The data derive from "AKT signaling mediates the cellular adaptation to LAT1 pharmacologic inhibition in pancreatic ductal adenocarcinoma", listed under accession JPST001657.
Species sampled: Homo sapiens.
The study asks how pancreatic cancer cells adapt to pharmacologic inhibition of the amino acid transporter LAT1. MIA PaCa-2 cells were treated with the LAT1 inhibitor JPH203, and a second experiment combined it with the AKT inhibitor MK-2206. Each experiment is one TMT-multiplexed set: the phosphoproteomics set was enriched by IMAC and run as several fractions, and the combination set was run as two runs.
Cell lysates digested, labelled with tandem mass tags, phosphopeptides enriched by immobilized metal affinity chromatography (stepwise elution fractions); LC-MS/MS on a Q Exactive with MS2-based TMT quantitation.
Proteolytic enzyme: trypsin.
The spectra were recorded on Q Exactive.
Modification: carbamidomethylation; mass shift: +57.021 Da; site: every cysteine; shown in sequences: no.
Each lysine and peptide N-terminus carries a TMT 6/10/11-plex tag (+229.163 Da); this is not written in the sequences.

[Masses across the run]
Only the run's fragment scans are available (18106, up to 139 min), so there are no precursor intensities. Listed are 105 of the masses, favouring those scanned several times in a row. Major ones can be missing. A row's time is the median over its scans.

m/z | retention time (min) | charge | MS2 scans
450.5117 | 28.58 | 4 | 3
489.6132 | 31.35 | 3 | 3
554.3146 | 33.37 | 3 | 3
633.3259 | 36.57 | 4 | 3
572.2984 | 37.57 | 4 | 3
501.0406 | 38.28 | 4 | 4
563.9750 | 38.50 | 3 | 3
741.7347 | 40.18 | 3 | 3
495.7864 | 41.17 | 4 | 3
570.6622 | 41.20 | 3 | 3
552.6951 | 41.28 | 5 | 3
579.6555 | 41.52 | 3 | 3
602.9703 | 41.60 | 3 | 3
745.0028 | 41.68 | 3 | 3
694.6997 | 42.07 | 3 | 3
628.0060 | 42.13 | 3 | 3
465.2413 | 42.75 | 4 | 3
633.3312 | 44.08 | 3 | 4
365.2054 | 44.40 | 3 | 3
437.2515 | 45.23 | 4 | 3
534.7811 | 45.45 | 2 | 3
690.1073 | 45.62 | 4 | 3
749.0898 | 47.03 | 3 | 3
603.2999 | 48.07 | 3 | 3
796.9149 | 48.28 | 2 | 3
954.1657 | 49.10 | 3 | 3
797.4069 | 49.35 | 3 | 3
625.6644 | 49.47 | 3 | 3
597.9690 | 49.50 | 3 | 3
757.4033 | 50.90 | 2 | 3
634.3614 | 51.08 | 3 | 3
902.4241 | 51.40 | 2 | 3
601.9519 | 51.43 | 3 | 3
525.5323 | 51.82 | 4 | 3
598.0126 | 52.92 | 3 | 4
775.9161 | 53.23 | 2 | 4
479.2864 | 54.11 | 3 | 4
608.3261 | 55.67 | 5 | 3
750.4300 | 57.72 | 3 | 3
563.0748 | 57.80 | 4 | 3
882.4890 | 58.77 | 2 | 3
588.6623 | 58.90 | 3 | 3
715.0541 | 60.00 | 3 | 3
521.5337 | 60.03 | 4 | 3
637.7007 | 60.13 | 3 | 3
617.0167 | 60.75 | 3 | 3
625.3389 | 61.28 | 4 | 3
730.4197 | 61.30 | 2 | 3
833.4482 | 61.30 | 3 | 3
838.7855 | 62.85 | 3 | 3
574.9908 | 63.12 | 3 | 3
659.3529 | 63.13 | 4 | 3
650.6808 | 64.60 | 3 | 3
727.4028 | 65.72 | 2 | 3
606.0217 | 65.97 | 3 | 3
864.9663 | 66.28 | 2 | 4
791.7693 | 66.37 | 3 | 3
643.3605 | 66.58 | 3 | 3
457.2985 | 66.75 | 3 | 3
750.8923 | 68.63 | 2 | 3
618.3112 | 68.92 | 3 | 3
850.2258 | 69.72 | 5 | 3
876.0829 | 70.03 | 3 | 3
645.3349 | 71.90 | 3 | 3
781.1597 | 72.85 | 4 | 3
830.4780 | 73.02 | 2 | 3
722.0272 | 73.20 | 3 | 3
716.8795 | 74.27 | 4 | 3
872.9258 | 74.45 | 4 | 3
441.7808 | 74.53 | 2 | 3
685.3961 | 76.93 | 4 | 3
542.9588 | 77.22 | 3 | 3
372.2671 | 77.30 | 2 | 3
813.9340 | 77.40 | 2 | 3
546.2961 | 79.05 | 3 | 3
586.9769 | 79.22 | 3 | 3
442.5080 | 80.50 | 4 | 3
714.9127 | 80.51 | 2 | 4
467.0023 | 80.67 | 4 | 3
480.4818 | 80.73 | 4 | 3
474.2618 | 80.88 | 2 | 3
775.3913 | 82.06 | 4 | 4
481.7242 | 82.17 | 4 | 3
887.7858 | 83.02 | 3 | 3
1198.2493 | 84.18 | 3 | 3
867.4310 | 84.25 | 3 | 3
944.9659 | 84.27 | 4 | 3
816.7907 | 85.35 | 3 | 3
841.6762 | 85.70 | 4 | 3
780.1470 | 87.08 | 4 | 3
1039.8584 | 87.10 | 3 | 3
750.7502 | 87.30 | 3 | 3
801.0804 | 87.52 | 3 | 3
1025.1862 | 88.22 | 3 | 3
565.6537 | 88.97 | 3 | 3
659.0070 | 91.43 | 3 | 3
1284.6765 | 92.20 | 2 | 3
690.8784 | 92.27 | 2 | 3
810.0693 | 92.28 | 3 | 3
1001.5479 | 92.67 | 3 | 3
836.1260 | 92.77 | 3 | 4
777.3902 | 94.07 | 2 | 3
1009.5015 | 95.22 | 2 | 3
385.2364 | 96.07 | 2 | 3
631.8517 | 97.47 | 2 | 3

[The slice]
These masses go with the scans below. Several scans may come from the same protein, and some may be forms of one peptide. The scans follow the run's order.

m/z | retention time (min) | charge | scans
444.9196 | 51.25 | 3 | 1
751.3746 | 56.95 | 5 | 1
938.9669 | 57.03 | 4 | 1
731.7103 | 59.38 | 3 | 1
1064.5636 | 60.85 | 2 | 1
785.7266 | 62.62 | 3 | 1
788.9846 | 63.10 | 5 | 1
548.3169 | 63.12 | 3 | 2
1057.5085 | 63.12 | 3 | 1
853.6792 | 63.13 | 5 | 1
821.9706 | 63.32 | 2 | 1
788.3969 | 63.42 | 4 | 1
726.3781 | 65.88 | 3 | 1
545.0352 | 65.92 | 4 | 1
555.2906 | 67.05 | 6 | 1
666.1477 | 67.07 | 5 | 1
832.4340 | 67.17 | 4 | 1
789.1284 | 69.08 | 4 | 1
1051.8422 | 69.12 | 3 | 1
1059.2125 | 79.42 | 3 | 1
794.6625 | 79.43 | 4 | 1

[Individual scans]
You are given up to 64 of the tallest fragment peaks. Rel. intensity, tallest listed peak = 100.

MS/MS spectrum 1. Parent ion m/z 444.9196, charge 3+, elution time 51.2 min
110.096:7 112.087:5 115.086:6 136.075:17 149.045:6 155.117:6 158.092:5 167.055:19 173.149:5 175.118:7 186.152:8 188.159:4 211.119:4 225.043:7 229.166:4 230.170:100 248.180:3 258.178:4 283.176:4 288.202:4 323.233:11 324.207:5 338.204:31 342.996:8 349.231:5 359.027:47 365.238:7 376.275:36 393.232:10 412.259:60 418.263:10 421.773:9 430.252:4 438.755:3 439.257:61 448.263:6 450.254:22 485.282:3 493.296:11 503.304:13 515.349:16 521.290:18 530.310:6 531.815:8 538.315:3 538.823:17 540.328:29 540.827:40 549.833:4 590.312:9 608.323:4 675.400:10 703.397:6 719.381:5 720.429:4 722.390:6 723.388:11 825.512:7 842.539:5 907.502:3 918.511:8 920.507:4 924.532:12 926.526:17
Assigned peaks:
376.275  y1 +K
323.233  y3^2 +LR
393.232  b1 +Y
450.254  b2 +G
521.290  b3 +A
515.349  y2-NH3
258.178  y2-NH3^2
842.539  y6-H3PO4
421.773  y6-H3PO4^2
590.312  b4-H3PO4
703.397  b5-H3PO4
430.252  b6-H3PO4^2
365.238  a1
493.296  a3
412.259  p-H3PO4^3
112.087  immonium R-NH3
136.075  immonium Y
230.170  whole tag
Candidate: YGAS[Phospho]LRK
Estimated probability: 0.99
Other possibilities: nothing close
Protein: Large ribosomal subunit protein eL43 (RPL37A, P61513)

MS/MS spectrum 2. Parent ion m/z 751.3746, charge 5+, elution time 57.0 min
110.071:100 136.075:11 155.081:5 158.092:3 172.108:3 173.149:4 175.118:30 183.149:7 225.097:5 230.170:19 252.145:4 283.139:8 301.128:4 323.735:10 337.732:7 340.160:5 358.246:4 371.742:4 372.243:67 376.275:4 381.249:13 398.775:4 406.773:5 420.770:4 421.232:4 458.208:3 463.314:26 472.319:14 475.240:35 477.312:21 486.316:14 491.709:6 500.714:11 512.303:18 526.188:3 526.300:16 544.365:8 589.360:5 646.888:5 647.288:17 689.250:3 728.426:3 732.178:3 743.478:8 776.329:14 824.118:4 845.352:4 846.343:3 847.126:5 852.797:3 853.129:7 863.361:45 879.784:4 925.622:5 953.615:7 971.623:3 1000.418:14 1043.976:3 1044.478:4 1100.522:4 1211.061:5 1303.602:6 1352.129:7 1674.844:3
Assigned peaks:
175.118  y1 +R
475.240  y3 +YH
647.288  y5 +GD
776.329  y6 +E
863.361  y7 +S
1000.418  y8 +H
500.714  y8^2
458.208  y12^3
1043.976  y19^2
1100.522  y20^2 +L
337.732  b2^2 +SK
421.232  b3^2 +S[Phospho]
526.300  b5^2 +PI
158.092  y1-NH3
845.352  y7-H2O
846.343  y7-NH3
491.709  y8-H2O^2
743.478  b3-H3PO4
372.243  b3-H3PO4^2
420.770  b4-H3PO4^2
953.615  b5-H3PO4
477.312  b5-H3PO4^2
646.888  b9-H3PO4^2
728.426  b10-H3PO4^2
155.081  int(PG)
225.097  int(HS)
283.139  int(PGQ)
301.128  int(YH)
340.160  int(PGQG)
110.071  immonium H
136.075  immonium Y
230.170  whole tag
1044.478  y19^2 isotope
Candidate: SKS[Phospho]PIPGQGYLGTERPSSVSSVHSEGDYHR
Estimated probability: 0.85
Other possibilities: nothing close
Protein: Nuclear receptor corepressor 1 (NCOR1, O75376)

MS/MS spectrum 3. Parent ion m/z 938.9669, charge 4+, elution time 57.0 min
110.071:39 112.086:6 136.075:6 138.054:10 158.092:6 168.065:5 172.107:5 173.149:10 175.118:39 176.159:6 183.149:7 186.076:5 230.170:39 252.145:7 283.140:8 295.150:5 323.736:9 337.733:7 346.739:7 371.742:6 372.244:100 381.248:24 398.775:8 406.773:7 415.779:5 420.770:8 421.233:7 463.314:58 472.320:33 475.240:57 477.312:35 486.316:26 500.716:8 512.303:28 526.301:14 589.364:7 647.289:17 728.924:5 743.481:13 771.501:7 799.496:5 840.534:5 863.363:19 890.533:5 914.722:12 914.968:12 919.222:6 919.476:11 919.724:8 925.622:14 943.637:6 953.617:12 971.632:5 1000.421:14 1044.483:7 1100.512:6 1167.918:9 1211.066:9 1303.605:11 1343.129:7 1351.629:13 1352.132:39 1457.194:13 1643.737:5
The same neutral mass as scan 2, at another charge and at about the same time. Recurring here: that scan's b5^2, y1, y3, y5, y7, y8, y8^2 and y20^2.
Assigned peaks:
175.118  y1 +R
475.240  y3 +YH
647.289  y5 +GD
863.363  y7 +SE
1000.421  y8 +H
500.716  y8^2
1643.737  y15
1100.512  y20^2
1351.629  y25^2
337.733  b2^2 +SK
421.233  b3^2 +S[Phospho]
526.301  b5^2 +PI
158.092  y1-NH3
295.150  y2-NH3
743.481  b3-H3PO4
372.244  b3-H3PO4^2
840.534  b4-H3PO4
420.770  b4-H3PO4^2
953.617  b5-H3PO4
477.312  b5-H3PO4^2
283.140  int(PGQ)
110.071  immonium H
112.086  immonium R-NH3
136.075  immonium Y
230.170  whole tag
1352.132  y25^2 isotope
Candidate: SKS[Phospho]PIPGQGYLGTERPSSVSSVHSEGDYHR
Estimated probability: 0.85
Other possibilities: nothing close
Protein: Nuclear receptor corepressor 1 (NCOR1, O75376)

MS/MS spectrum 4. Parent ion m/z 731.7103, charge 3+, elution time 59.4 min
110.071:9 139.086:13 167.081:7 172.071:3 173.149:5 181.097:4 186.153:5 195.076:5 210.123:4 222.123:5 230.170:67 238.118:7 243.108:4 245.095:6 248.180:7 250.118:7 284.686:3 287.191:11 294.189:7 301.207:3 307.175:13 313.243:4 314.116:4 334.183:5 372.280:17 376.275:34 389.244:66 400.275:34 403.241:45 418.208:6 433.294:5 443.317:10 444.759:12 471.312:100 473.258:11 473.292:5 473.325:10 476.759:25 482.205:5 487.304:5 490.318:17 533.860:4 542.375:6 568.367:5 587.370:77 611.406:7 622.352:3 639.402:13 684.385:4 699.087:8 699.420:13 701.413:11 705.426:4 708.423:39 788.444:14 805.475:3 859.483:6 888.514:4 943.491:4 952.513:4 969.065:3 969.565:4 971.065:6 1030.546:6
Assigned peaks:
376.275  y1 +K
490.318  y2 +N
587.370  y3 +P
294.189  y3^2
701.413  y4 +N
788.444  y5 +S
859.483  y6 +A
1030.546  y8 +GN
287.191  b1 +G
400.275  b2 +I
471.312  b3 +A
568.367  b4 +P
639.402  b5 +A
473.292  y2-NH3
684.385  y4-NH3
708.423  b6-H3PO4
805.475  b7-H3PO4
952.513  b8-H3PO4
372.280  a2
443.317  a3
611.406  a5
172.071  int(GN)
243.108  int(GNA)
245.095  int(PM[Oxidation])
230.170  whole tag
Candidate: GIAPAS[Phospho]PM[Oxidation]LGNASNPNK
Estimated probability: 0.99
Other possibilities: nothing close
Protein: MAP/microtubule affinity-regulating kinase 3 (MARK3, P27448)

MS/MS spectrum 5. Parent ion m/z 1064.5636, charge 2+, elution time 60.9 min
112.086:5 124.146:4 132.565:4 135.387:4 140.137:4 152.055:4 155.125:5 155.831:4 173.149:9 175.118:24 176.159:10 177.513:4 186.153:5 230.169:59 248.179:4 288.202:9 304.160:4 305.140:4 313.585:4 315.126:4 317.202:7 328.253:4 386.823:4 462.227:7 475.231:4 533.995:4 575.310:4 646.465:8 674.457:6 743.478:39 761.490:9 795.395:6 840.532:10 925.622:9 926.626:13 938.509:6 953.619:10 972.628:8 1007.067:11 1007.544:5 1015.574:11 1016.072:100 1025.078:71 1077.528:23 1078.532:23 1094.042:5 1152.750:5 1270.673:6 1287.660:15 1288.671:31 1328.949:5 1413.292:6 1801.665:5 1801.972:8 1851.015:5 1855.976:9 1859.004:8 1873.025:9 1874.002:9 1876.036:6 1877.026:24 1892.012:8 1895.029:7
Assigned peaks:
175.118  y1 +R
304.160  y2 +E
462.227  y4 +GT
575.310  y5 +L
795.395  y7 +GY
1077.528  y10 +PGQ
1287.660  y12 +PI
317.202  b1 +S
674.457  b2 +K
938.509  b4 +S[Phospho]P
743.478  b3-H3PO4
840.532  b4-H3PO4
953.619  b5-H3PO4
646.465  a2
1015.574  p-H3PO4^2
112.086  immonium R-NH3
230.169  whole tag
1078.532  y10 isotope
Candidate: SKS[Phospho]PIPGQGYLGTER
Estimated probability: 0.99
Other possibilities: nothing close
Protein: Nuclear receptor corepressor 1 (NCOR1, O75376)

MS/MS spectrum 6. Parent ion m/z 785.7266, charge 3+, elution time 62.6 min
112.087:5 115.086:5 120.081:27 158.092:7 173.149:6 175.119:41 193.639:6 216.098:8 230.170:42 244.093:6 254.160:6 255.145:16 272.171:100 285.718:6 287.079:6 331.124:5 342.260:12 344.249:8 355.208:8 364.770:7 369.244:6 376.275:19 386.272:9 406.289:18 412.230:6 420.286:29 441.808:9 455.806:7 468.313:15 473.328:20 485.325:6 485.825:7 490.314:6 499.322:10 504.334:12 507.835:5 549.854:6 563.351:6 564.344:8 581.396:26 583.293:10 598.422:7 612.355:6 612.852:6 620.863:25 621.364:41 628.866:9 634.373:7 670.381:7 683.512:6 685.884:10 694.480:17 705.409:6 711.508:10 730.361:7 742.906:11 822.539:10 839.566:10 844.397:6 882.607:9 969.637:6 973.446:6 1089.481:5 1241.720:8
Assigned peaks:
175.119  y1 +R
272.171  y2 +P
386.272  b1 +R
193.639  b1^2
598.422  b3 +VL
711.508  b4 +L
839.566  b5 +Q
420.286  b5^2
455.806  b6^2 +A
499.322  b7^2 +S
563.351  b8^2 +Q
620.863  b9^2 +D
158.092  y1-NH3
254.160  y2-H2O
255.145  y2-NH3
355.208  y3-H3PO4
468.313  b2-NH3
581.396  b3-NH3
694.480  b4-NH3
822.539  b5-NH3
490.314  b7-H2O^2
612.355  b9-NH3^2
683.512  a4
216.098  int(SQ)
244.093  int(QD)
331.124  int(SQD)
112.087  immonium R-NH3
120.081  immonium F
230.170  whole tag
612.852  b9-NH3^2 isotope
Candidate: RVLLQASQDENFGNTT[Phospho]PR
Estimated probability: 0.98
Other possibilities: nothing close
Protein: Nuclear pore complex protein Nup107 (NUP107, P57740)

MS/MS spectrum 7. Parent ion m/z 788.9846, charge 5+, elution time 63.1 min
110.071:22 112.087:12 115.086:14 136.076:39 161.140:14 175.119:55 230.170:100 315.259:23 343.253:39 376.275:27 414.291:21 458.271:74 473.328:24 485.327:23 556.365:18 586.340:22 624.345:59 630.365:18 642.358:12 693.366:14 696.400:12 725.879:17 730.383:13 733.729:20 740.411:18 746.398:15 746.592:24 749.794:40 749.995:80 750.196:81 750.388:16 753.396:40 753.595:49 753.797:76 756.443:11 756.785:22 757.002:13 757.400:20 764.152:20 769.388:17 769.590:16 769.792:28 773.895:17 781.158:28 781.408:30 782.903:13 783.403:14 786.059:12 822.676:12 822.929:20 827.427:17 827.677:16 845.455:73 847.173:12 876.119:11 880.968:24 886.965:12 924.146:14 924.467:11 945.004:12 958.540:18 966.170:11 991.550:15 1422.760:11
Assigned peaks:
175.119  y1 +R
458.271  y4 +PSV
343.253  b1 +I
414.291  b2 +A
485.327  b3 +A
556.365  b4 +A
845.455  b7 +SSD
958.540  b8 +L
880.968  b15^2
945.004  b16^2 +Q
733.729  b19^3 +PGR
966.170  b26^3
624.345  y6-H3PO4
315.259  a1
769.388  p-H3PO4^5
110.071  immonium H
112.087  immonium R-NH3
136.076  immonium Y
230.170  whole tag
769.590  p-H3PO4^5 isotope
769.792  p-H3PO4^5 2nd isotope
Candidate: IAAASSDLYLRPGSEQPGRPGSHGYVRS[Phospho]PS[Phospho]PSVR
Estimated probability: 0.60
Other possibilities: IAAASSDLYLRPGSEQPGRPGS[Phospho]HGYVRSPS[Phospho]PSVR (confidence 0.05)
The fragments leave the site open.
Protein: Nuclear receptor corepressor 1 (NCOR1, O75376), if the peptide is right

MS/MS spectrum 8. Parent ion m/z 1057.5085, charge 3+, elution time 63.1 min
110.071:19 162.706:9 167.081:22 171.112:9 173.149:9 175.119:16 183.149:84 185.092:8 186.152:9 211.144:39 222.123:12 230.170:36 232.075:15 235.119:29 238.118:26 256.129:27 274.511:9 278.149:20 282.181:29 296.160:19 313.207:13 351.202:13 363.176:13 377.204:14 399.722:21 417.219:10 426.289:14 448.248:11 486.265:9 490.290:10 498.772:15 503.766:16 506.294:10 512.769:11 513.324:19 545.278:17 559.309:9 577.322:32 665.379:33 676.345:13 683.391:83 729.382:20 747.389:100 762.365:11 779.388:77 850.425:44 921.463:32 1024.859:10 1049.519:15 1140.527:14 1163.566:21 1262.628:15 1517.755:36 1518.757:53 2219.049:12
Assigned peaks:
175.119  y1 +R
417.219  y3 +QN
545.278  y4 +Q
779.388  y6 +PH
850.425  y7 +A
921.463  y8 +A
1049.519  y9 +Q
1163.566  y10 +N
1262.628  y11 +V
1517.755  y14 +PSA
377.204  b1 +M[Oxidation]
490.290  b2 +L
577.322  b3 +S
1140.527  b8
762.365  y6-NH3
426.289  b2-CH4SO
513.324  b3-CH4SO
559.309  b3-H2O
747.389  b5-H3PO4
238.118  int(APS-H2O)
256.129  int(APS)
278.149  int(PPT-H2O)
282.181  int(PIA)
296.160  int(PPT)
363.176  int(PHQ)
506.294  int(PPTPI)
110.071  immonium H
230.170  whole tag
1518.757  y14 isotope
Candidate: M[Oxidation]LSST[Phospho]PPTPIACAPSAVNQAAPHQQNR isolated at M+1
Estimated probability: 0.55
Other possibilities: M[Oxidation]LSS[Phospho]TPPTPIACAPSAVNQAAPHQQNR isolated at M+1 (confidence 0.40)
The fragments leave the site open.
Protein: Nuclear receptor corepressor 1 (NCOR1, O75376)

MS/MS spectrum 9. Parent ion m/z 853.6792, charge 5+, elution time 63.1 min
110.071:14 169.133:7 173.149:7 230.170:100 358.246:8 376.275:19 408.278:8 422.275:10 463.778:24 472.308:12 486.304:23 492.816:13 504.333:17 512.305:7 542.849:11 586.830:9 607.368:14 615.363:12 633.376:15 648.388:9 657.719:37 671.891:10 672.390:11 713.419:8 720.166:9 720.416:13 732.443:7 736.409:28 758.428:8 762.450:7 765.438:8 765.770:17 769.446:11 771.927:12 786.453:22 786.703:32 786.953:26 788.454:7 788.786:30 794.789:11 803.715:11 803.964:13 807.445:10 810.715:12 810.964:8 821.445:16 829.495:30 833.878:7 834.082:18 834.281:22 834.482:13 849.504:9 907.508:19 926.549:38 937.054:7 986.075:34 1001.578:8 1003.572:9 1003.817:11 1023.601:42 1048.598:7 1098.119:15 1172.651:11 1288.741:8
Assigned peaks:
376.275  y1 +K
504.333  y2 +Q
633.376  y3 +E
732.443  y4 +V
829.495  y5 +P
926.549  y6 +P
463.778  y6^2
1023.601  y7 +P
512.305  y7^2
358.246  b2^2 +KQ
422.275  b3^2 +Q
486.304  b4^2 +Q
542.849  b5^2 +L
607.368  b6^2 +E
671.891  b7^2 +E
736.409  b8^2 +E
771.927  b9^2 +A
807.445  b10^2 +A
986.075  b11^2 +K
657.719  b11^3
765.438  b14^3 +PPE
615.363  y3-H2O
1288.741  y10-H3PO4
1098.119  y16-H3PO4^2
833.878  p-H3PO4^5
907.508  int(PPEPEK)
230.170  whole tag
672.390  b7^2 isotope
765.770  b14^3 isotope
834.082  p-H3PO4^5 isotope
834.281  p-H3PO4^5 2nd isotope
834.482  p-H3PO4^5 3rd isotope
Candidate: KQQQLEEEAAKPPEPEKPVS[Phospho]PPPVEQK isolated at M+1
Estimated probability: 0.99
Other possibilities: nothing close
Protein: Nuclear receptor corepressor 1 (NCOR1, O75376)

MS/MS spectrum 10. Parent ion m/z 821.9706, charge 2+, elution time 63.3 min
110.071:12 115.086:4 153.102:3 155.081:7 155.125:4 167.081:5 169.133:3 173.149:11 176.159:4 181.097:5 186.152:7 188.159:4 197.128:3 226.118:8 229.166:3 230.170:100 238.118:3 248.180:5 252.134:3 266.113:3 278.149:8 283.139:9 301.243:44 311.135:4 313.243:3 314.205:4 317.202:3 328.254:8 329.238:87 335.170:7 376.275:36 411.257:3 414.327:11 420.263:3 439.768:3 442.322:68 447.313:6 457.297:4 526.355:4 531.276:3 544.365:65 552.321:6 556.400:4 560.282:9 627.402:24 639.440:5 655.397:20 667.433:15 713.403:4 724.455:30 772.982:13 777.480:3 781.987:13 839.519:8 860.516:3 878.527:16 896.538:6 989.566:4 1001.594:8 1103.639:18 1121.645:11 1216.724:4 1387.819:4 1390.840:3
Assigned peaks:
376.275  y1 +K
447.313  y2 +A
544.365  y3 +P
329.238  b1 +V
442.322  b2 +L
667.433  b4 +PQ
724.455  b5 +G
526.355  y3-H2O
627.402  y4-H3PO4
411.257  y6-H3PO4^2
878.527  y7-H3PO4
439.768  y7-H3PO4^2
1103.639  y9-H3PO4
552.321  y9-H3PO4^2
1216.724  y10-H3PO4
1001.594  b8-H3PO4
301.243  a1
414.327  a2
639.440  a4
772.982  p-H3PO4^2
155.081  int(GP)
226.118  int(PQ)
252.134  int(GPP)
283.139  int(PQG)
230.170  whole tag
Candidate: VLPQGPPT[Phospho]PAK
Estimated probability: 0.99
Other possibilities: nothing close
Protein: Codanin-1 (CDAN1, Q8IWY9)

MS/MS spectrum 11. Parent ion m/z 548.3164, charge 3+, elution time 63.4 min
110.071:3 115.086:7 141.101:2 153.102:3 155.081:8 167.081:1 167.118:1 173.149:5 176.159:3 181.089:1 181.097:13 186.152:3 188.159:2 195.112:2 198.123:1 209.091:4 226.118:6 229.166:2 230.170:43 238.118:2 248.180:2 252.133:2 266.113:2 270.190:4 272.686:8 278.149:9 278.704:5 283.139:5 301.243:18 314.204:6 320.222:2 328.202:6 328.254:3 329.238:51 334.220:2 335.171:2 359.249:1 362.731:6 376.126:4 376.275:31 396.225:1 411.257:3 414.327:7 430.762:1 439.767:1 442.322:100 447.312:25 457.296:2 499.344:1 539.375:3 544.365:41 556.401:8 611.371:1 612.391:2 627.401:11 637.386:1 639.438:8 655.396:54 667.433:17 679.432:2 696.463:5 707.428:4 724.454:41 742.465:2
The same neutral mass as scan 10, in a different charge state and at about the same time. The peaks in common include that scan's b1, b2, b4, b5, y1, y2 and y3.
Assigned peaks:
376.275  y1 +K
447.312  y2 +A
544.365  y3 +P
272.686  y3^2
329.238  b1 +V
442.322  b2 +L
539.375  b3 +P
667.433  b4 +Q
724.454  b5 +G
359.249  y1-NH3
627.401  y4-H3PO4
314.204  y4-H3PO4^2
362.731  y5-H3PO4^2
411.257  y6-H3PO4^2
439.767  y7-H3PO4^2
707.428  b5-NH3
301.243  a1
414.327  a2
639.438  a4
696.463  a5
155.081  int(GP)
167.118  int(PP-CO)
195.112  int(PP)
198.123  int(PQ-CO)
226.118  int(PQ)
252.133  int(GPP)
283.139  int(PQG)
376.126  int(PPT[Phospho])
396.225  int(LPQG)
230.170  whole tag
Candidate: VLPQGPPT[Phospho]PAK
Estimated probability: 0.99
Other possibilities: nothing close
Protein: Codanin-1 (CDAN1, Q8IWY9)

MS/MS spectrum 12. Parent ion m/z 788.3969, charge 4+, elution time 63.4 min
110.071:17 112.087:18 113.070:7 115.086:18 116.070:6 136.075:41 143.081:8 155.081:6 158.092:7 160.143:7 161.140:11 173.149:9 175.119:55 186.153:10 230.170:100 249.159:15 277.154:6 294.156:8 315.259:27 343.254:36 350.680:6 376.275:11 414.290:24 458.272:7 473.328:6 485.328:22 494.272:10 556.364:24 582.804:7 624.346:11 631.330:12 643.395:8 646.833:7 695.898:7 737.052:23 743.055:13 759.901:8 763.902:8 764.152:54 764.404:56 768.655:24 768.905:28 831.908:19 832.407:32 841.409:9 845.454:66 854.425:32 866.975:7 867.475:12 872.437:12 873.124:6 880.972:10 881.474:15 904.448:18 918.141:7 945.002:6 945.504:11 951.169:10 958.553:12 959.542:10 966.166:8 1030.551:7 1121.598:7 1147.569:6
Assigned peaks:
175.119  y1 +R
494.272  y4 +GYV
631.330  y5 +H
343.254  b1 +I
414.290  b2 +A
485.328  b3 +A
556.364  b4 +A
643.395  b5 +S
845.454  b7 +SD
1121.598  b9 +LY
695.898  b11^2 +LR
880.972  b15^2
945.002  b16^2 +Q
158.092  y1-NH3
350.680  y6-H3PO4^2
854.425  y8-H3PO4
582.804  y11-H3PO4^2
646.833  y12-H3PO4^2
831.908  y16-H3PO4^2
315.259  a1
763.902  p-H3PO4^4
115.086  int(AA-CO)
143.081  int(AA)
155.081  int(PG)
249.159  int(LY-CO)
277.154  int(LY)
110.071  immonium H
112.087  immonium R-NH3
136.075  immonium Y
230.170  whole tag
832.407  y16-H3PO4^2 isotope
881.474  b15^2 isotope
945.504  b16^2 isotope
Candidate: IAAASSDLYLRPGSEQPGRPGS[Phospho]HGYVR
Estimated probability: 0.99
Other possibilities: nothing close
Protein: Nuclear receptor corepressor 1 (NCOR1, O75376)

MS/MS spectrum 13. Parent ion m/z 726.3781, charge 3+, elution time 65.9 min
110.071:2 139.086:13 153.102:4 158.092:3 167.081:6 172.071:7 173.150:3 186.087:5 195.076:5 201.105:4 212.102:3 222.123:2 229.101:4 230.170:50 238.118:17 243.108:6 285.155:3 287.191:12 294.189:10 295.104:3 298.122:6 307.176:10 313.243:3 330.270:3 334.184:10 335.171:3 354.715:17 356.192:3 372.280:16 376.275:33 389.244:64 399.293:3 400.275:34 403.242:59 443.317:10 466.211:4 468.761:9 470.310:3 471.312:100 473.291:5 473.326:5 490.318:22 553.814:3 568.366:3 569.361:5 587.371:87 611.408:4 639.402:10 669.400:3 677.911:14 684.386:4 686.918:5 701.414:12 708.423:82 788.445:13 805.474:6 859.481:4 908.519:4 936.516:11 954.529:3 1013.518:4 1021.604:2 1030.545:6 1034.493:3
Compared with scan 4, this peptide measures about 16.00 Da lighter. Shared peaks include that scan's y1, y2, y3, y3^2, y4, y5, y6 and y8.
Assigned peaks:
376.275  y1 +K
490.318  y2 +N
587.371  y3 +P
294.189  y3^2
701.414  y4 +N
788.445  y5 +S
859.481  y6 +A
1030.545  y8 +GN
287.191  b1 +G
400.275  b2 +I
471.312  b3 +A
568.366  b4 +P
639.402  b5 +A
1034.493  b8 +S[Phospho]PM
473.291  y2-NH3
569.361  y3-H2O
684.386  y4-NH3
1013.518  y8-NH3
708.423  b6-H3PO4
805.474  b7-H3PO4
936.516  b8-H3PO4
372.280  a2
443.317  a3
611.408  a5
158.092  int(NA-CO)
172.071  int(GN)
186.087  int(NA)
201.105  int(PM-CO)
212.102  int(NP)
229.101  int(PM)
243.108  int(GNA)
285.155  int(LGN)
356.192  int(LGNA)
230.170  whole tag
Candidate: GIAPAS[Phospho]PMLGNASNPNK
Estimated probability: 0.99
Other possibilities: nothing close
Protein: MAP/microtubule affinity-regulating kinase 3 (MARK3, P27448)

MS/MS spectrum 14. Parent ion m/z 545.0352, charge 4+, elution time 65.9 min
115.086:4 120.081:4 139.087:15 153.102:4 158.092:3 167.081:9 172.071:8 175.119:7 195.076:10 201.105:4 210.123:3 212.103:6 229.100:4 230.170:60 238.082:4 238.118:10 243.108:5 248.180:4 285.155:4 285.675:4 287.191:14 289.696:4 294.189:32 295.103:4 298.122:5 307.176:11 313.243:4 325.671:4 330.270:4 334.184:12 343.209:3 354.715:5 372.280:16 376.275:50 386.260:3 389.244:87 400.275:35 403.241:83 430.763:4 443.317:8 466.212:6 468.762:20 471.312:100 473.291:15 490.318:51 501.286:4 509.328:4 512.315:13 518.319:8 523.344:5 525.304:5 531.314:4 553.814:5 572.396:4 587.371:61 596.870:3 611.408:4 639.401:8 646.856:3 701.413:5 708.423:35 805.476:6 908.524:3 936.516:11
The same neutral mass as scan 13, in a different charge state and at about the same time. Shared peaks include that scan's b2, b3, b5, y1, y2, y3, y3^2 and y4.
Assigned peaks:
376.275  y1 +K
490.318  y2 +N
587.371  y3 +P
294.189  y3^2
701.413  y4 +N
287.191  b1 +G
400.275  b2 +I
471.312  b3 +A
639.401  b5 +PA
473.291  y2-NH3
285.675  y3-NH3^2
708.423  b6-H3PO4
805.476  b7-H3PO4
936.516  b8-H3PO4
372.280  a2
443.317  a3
611.408  a5
172.071  int(GN)
201.105  int(PM-CO)
212.103  int(NP)
229.100  int(PM)
243.108  int(GNA)
285.155  int(LGN)
230.170  whole tag
Candidate: GIAPAS[Phospho]PMLGNASNPNK
Estimated probability: 0.99
Other possibilities: nothing close
Protein: MAP/microtubule affinity-regulating kinase 3 (MARK3, P27448)

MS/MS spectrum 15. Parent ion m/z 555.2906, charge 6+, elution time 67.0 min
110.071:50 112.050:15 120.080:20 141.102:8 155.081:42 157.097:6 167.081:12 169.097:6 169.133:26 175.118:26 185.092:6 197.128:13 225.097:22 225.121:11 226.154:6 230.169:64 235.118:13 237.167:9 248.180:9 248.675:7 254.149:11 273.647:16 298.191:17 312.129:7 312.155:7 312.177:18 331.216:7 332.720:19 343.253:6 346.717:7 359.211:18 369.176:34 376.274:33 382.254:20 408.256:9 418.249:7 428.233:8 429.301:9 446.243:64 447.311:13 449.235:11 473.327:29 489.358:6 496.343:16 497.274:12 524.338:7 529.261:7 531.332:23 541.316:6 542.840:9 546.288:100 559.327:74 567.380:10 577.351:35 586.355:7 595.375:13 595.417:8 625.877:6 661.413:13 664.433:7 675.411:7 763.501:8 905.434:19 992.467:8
Assigned peaks:
175.118  y1 +R
312.177  y2 +H
449.235  y3 +H
225.121  y3^2
546.288  y4 +P
273.647  y4^2
905.434  y7 +PFD
992.467  y8 +S
359.211  b1 +E
446.243  b2 +S
559.327  b3 +I
542.840  b6^2 +PAK
529.261  y4-NH3
428.233  b2-H2O
541.316  b3-H2O
577.351  b7-H3PO4^2
625.877  b8-H3PO4^2
675.411  b9-H3PO4^2
331.216  a1
418.249  a2
531.332  a3
141.102  int(PA-CO)
155.081  int(PG)
157.097  int(GV)
167.081  int(SP-H2O)
169.097  int(PA)
169.133  int(PV-CO)
185.092  int(SP)
197.128  int(PV)
225.097  int(SH)
235.118  int(PH)
254.149  int(VPG)
312.129  int(SHS)
312.155  int(VDP)
369.176  int(PGVD)
429.301  int(AK)
110.071  immonium H
120.080  immonium F
230.169  whole tag
Candidate: ESIPAKS[Phospho]PVPGVDPVVSHSPFDPHHR
Estimated probability: 0.98
Other possibilities: nothing close
Protein: Nuclear receptor corepressor 1 (NCOR1, O75376)

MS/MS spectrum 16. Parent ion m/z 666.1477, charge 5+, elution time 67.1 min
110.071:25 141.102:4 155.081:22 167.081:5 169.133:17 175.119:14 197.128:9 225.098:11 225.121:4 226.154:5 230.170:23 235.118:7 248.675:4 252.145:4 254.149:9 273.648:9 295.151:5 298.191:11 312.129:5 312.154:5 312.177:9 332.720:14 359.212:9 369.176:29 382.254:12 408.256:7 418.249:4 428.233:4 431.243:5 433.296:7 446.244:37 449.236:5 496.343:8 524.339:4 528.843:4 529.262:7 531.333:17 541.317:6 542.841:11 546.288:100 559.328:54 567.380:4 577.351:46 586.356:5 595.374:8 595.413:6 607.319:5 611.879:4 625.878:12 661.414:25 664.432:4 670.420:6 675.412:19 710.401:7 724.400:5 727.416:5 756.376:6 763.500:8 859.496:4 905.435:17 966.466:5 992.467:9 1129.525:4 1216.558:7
The same neutral mass as scan 15, in a different charge state and at about the same time. Recurring here: scan 15's y1, y2, y3, y3^2, y4, y4^2, y7 and y8.
Assigned peaks:
175.119  y1 +R
312.177  y2 +H
449.236  y3 +H
225.121  y3^2
546.288  y4 +P
273.648  y4^2
905.435  y7 +PFD
992.467  y8 +S
1129.525  y9 +H
1216.558  y10 +S
756.376  y13^2 +PVV
359.212  b1 +E
446.244  b2 +S
559.328  b3 +I
727.416  b5 +PA
542.841  b6^2 +K
724.400  b9^2 +S[Phospho]PV
295.151  y2-NH3
529.262  y4-NH3
428.233  b2-H2O
541.317  b3-H2O
577.351  b7-H3PO4^2
625.878  b8-H3PO4^2
675.412  b9-H3PO4^2
859.496  b13-H3PO4^2
418.249  a2
531.333  a3
155.081  int(PG)
169.133  int(PV-CO)
197.128  int(PV)
225.098  int(SH)
235.118  int(PH)
254.149  int(VPG)
312.129  int(SHS)
312.154  int(VDP)
369.176  int(PGVD)
607.319  int(PVVSHS)
110.071  immonium H
230.170  whole tag
Candidate: ESIPAKS[Phospho]PVPGVDPVVSHSPFDPHHR
Estimated probability: 0.99
Other possibilities: nothing close
Protein: Nuclear receptor corepressor 1 (NCOR1, O75376)

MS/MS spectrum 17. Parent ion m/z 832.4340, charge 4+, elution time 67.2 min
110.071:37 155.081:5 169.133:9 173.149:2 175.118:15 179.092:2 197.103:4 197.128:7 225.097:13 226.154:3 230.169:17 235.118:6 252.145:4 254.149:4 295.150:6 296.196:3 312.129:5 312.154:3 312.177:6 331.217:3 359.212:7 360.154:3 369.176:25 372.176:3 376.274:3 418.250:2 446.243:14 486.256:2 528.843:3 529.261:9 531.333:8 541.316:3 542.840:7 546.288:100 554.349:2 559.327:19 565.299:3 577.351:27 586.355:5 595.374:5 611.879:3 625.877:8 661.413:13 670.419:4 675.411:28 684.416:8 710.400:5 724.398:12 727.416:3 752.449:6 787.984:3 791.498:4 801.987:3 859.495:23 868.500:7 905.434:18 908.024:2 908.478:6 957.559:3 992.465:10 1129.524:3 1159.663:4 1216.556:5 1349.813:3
Same neutral mass as scan 16, in a different charge state and at about the same time. The peaks in common include scan 16's b9^2, y1, y2, y4, y7, y8, y9 and y10.
Assigned peaks:
175.118  y1 +R
312.177  y2 +H
546.288  y4 +PH
905.434  y7 +PFD
992.465  y8 +S
1129.524  y9 +H
1216.556  y10 +S
359.212  b1 +E
446.243  b2 +S
559.327  b3 +I
727.416  b5 +PA
542.840  b6^2 +K
724.398  b9^2 +S[Phospho]PV
908.478  b13^2
295.150  y2-NH3
529.261  y4-NH3
541.316  b3-H2O
577.351  b7-H3PO4^2
625.877  b8-H3PO4^2
1349.813  b9-H3PO4
675.411  b9-H3PO4^2
752.449  b11-H3PO4^2
801.987  b12-H3PO4^2
859.495  b13-H3PO4^2
908.024  b14-H3PO4^2
957.559  b15-H3PO4^2
331.217  a1
418.250  a2
531.333  a3
155.081  int(PG)
169.133  int(PV-CO)
197.103  int(SH-CO)
197.128  int(PV)
225.097  int(SH)
235.118  int(PH)
254.149  int(VPG)
296.196  int(PVV)
312.129  int(SHS)
312.154  int(VDP)
360.154  int(PFD)
369.176  int(PGVD)
372.176  int(PHH)
565.299  int(PVPGVD)
110.071  immonium H
230.169  whole tag
Candidate: ESIPAKS[Phospho]PVPGVDPVVSHSPFDPHHR
Estimated probability: 0.99
Other possibilities: nothing close
Protein: Nuclear receptor corepressor 1 (NCOR1, O75376)

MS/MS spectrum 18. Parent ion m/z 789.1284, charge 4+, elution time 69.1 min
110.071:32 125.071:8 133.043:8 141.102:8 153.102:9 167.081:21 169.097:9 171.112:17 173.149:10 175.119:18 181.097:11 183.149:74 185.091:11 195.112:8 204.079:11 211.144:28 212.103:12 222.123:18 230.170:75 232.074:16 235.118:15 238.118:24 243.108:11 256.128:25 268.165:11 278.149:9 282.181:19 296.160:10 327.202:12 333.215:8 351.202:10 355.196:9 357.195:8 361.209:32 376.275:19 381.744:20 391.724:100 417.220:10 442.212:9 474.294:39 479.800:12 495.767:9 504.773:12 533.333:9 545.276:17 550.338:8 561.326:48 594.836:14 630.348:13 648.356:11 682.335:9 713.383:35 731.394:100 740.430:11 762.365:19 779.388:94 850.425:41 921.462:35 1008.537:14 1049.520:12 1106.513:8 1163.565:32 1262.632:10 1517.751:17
Assigned peaks:
175.119  y1 +R
417.220  y3 +QN
545.276  y4 +Q
682.335  y5 +H
779.388  y6 +P
850.425  y7 +A
921.462  y8 +A
1049.520  y9 +Q
1163.565  y10 +N
1262.632  y11 +V
1517.751  y14 +PSA
361.209  b1 +M
474.294  b2 +L
561.326  b3 +S
648.356  b4 +S
762.365  y6-NH3
630.348  b4-H2O
731.394  b5-H3PO4
1106.513  b8-H2O
333.215  a1
533.333  a3
141.102  int(AP-CO)
167.081  int(PS-H2O)
169.097  int(AP)
171.112  int(AV)
183.149  int(PI-CO)
185.091  int(PS)
195.112  int(PP)
204.079  int(AC-CO)
211.144  int(PI)
232.074  int(AC)
235.118  int(PH)
238.118  int(APS-H2O)
243.108  int(NQ)
256.128  int(APS)
278.149  int(PPT-H2O)
282.181  int(PIA)
296.160  int(PPT)
355.196  int(PSAV)
442.212  int(PIAC)
110.071  immonium H
133.043  immonium C(cam)
230.170  whole tag
Candidate: MLSST[Phospho]PPTPIACAPSAVNQAAPHQQNR
Estimated probability: 0.90
Other possibilities: nothing close
Protein: Nuclear receptor corepressor 1 (NCOR1, O75376)

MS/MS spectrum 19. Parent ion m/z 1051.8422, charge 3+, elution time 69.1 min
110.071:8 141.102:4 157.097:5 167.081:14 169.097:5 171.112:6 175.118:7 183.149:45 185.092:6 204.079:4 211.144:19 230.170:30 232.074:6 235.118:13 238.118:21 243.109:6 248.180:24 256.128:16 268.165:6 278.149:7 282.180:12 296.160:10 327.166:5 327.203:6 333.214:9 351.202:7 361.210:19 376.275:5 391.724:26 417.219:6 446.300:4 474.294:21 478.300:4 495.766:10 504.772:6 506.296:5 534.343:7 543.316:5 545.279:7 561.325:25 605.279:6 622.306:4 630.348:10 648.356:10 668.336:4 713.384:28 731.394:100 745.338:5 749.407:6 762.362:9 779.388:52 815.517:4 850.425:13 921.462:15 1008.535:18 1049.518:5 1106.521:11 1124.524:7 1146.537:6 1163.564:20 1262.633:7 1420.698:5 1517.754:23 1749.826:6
Same neutral mass as scan 18, at another charge and at about the same time. A modification may sit on another residue here, which would move the fragments between the two sites. The peaks in common include that scan's y4, y6, y7, y8, y9, y10, y11 and y14.
Assigned peaks:
175.118  y1 +R
417.219  y3 +QN
545.279  y4 +Q
779.388  y6 +PH
850.425  y7 +A
921.462  y8 +A
1049.518  y9 +Q
1163.564  y10 +N
1262.633  y11 +V
1420.698  y13 +SA
1517.754  y14 +P
361.210  b1 +M
474.294  b2 +L
561.325  b3 +S
648.356  b4 +S
749.407  b5 +T
1124.524  b8 +PPT[Phospho]
762.362  y6-NH3
1146.537  y10-NH3
543.316  b3-H2O
630.348  b4-H2O
731.394  b5-H2O
1106.521  b8-H2O
333.214  a1
446.300  a2
141.102  int(AP-CO)
157.097  int(PS-CO)
167.081  int(PS-H2O)
169.097  int(AP)
171.112  int(AV)
183.149  int(PI-CO)
185.092  int(PS)
204.079  int(AC-CO)
211.144  int(PI)
232.074  int(AC)
235.118  int(PH)
238.118  int(APS-H2O)
243.109  int(NQ)
256.128  int(APS)
278.149  int(TPP-H2O)
282.180  int(PIA)
296.160  int(TPP)
327.166  int(APSA)
605.279  int(PHQQN)
110.071  immonium H
230.170  whole tag
Candidate: MLSSTPPT[Phospho]PIACAPSAVNQAAPHQQNR
Estimated probability: 0.60
Other possibilities: MLSST[Phospho]PPTPIACAPSAVNQAAPHQQNR (confidence 0.35)
The fragments leave the site open.
Protein: Nuclear receptor corepressor 1 (NCOR1, O75376)

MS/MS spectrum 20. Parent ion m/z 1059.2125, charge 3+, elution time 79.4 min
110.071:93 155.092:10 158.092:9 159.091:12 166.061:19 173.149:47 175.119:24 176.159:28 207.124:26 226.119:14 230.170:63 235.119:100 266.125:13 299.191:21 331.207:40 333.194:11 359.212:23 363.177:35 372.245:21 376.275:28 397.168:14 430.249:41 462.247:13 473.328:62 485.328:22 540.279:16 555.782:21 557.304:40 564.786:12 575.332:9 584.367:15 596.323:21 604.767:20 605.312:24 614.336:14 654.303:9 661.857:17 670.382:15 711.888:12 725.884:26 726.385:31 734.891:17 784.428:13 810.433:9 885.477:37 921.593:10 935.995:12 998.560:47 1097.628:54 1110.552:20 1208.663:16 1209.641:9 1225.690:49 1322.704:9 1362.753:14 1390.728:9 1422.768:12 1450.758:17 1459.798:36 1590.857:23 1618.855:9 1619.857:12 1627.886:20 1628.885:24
Assigned peaks:
175.119  y1 +R
331.207  y3 +GV
557.304  y5 +PE
670.382  y6 +L
784.428  y7 +N
885.477  y8 +T
998.560  y9 +I
1097.628  y10 +V
1225.690  y11 +Q
1362.753  y12 +H
1459.798  y13 +P
1627.886  y15 +PA
397.168  b1 +S[Phospho]
604.767  b7^2
654.303  b8^2 +V
158.092  y1-NH3
540.279  y5-NH3
1208.663  y11-NH3
1110.552  b7-H3PO4
555.782  b7-H3PO4^2
605.312  b8-H3PO4^2
1322.704  b9-H3PO4
661.857  b9-H3PO4^2
1450.758  b10-H3PO4
725.884  b10-H3PO4^2
1618.855  b12-H3PO4
207.124  int(PH-CO)
226.119  int(QP)
235.119  int(PH)
266.125  int(HQ)
363.177  int(PHQ)
462.247  int(PHQV)
575.332  int(PHQVI)
110.071  immonium H
159.091  immonium W
230.170  whole tag
726.385  b10-H3PO4^2 isotope
1619.857  b12-H3PO4 isotope
1628.885  y15 isotope
Candidate: S[Phospho]PNREWEVLQPAPHQVITNLPEGVR
Estimated probability: 0.99
Other possibilities: nothing close
Protein: Nuclear receptor corepressor 1 (NCOR1, O75376)

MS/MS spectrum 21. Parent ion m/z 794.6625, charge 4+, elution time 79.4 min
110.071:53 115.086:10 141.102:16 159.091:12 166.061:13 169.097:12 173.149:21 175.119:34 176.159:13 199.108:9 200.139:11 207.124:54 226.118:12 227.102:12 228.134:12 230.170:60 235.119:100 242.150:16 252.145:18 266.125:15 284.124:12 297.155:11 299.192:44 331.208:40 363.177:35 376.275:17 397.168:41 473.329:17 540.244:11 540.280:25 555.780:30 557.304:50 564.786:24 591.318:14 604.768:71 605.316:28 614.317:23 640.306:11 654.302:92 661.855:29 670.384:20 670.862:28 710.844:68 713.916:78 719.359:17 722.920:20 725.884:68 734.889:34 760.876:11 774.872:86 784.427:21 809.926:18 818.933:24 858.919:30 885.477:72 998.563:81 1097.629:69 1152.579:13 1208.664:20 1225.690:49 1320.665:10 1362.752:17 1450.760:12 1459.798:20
Same neutral mass as scan 20, at another charge and at about the same time. Recurring here: scan 20's y6, y7, y8, y9, y10, y11, y12 and y13.
Assigned peaks:
175.119  y1 +R
331.208  y3 +GV
557.304  y5 +PE
670.384  y6 +L
784.427  y7 +N
885.477  y8 +T
998.563  y9 +I
1097.629  y10 +V
1225.690  y11 +Q
1362.752  y12 +H
1459.798  y13 +P
397.168  b1 +S[Phospho]
540.244  b6^2
604.768  b7^2 +E
654.302  b8^2 +V
710.844  b9^2 +L
774.872  b10^2 +Q
858.919  b12^2 +PA
540.280  y5-NH3
1208.664  y11-NH3
555.780  b7-H3PO4^2
605.316  b8-H3PO4^2
661.855  b9-H3PO4^2
1450.760  b10-H3PO4
725.884  b10-H3PO4^2
809.926  b12-H3PO4^2
141.102  int(PA-CO)
169.097  int(PA)
199.108  int(PE-CO)
200.139  int(QV-CO)
207.124  int(PH-CO)
226.118  int(QP)
227.102  int(PE)
228.134  int(QV)
235.119  int(PH)
242.150  int(LQ)
266.125  int(HQ)
284.124  int(PEG)
297.155  int(QPA)
363.177  int(PHQ)
110.071  immonium H
159.091  immonium W
230.170  whole tag
Candidate: S[Phospho]PNREWEVLQPAPHQVITNLPEGVR
Estimated probability: 0.99
Other possibilities: nothing close
Protein: Nuclear receptor corepressor 1 (NCOR1, O75376)

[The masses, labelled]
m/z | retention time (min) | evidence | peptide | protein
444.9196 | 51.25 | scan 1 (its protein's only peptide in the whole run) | YGAS[Phospho]LRK | RPL37A (rests on one peptide)
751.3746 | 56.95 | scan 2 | SKS[Phospho]PIPGQGYLGTERPSSVSSVHSEGDYHR | NCOR1
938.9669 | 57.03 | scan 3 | SKS[Phospho]PIPGQGYLGTERPSSVSSVHSEGDYHR | NCOR1
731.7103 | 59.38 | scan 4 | GIAPAS[Phospho]PM[Oxidation]LGNASNPNK | MARK3
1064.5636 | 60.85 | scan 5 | SKS[Phospho]PIPGQGYLGTER | NCOR1
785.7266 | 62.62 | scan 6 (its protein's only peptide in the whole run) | RVLLQASQDENFGNTT[Phospho]PR | NUP107 (rests on one peptide)
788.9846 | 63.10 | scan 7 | IAAASSDLYLRPGSEQPGRPGSHGYVRS[Phospho]PS[Phospho]PSVR (uncertain) | NCOR1, if the peptide is right
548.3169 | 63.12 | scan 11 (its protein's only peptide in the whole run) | VLPQGPPT[Phospho]PAK | CDAN1 (rests on one peptide)
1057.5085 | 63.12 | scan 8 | M[Oxidation]LSST[Phospho]PPTPIACAPSAVNQAAPHQQNR isolated at M+1 (site uncertain) | NCOR1
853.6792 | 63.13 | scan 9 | KQQQLEEEAAKPPEPEKPVS[Phospho]PPPVEQK isolated at M+1 | NCOR1
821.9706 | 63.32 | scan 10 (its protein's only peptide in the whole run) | VLPQGPPT[Phospho]PAK | CDAN1 (rests on one peptide)
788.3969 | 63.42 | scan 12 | IAAASSDLYLRPGSEQPGRPGS[Phospho]HGYVR | NCOR1
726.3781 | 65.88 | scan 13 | GIAPAS[Phospho]PMLGNASNPNK | MARK3
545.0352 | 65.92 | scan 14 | GIAPAS[Phospho]PMLGNASNPNK | MARK3
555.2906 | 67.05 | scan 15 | ESIPAKS[Phospho]PVPGVDPVVSHSPFDPHHR | NCOR1
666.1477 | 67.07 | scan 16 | ESIPAKS[Phospho]PVPGVDPVVSHSPFDPHHR | NCOR1
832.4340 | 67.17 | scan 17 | ESIPAKS[Phospho]PVPGVDPVVSHSPFDPHHR | NCOR1
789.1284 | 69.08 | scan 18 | MLSST[Phospho]PPTPIACAPSAVNQAAPHQQNR | NCOR1
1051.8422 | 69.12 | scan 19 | MLSSTPPT[Phospho]PIACAPSAVNQAAPHQQNR (site uncertain) | NCOR1
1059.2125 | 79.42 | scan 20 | S[Phospho]PNREWEVLQPAPHQVITNLPEGVR | NCOR1
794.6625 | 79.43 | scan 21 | S[Phospho]PNREWEVLQPAPHQVITNLPEGVR | NCOR1

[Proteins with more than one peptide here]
- Scans 2, 3, 5, 8, 9, 12, 15, 16, 17, 18, 19, 20 and 21: 7 peptides of Nuclear receptor corepressor 1 (NCOR1, O75376). These scans cover residues 205-231, 999-1023, 1527-1552, 1729-1755, 2335-2364 and 2392-2418 of its 2440 residues. Scan 7 may belong here too.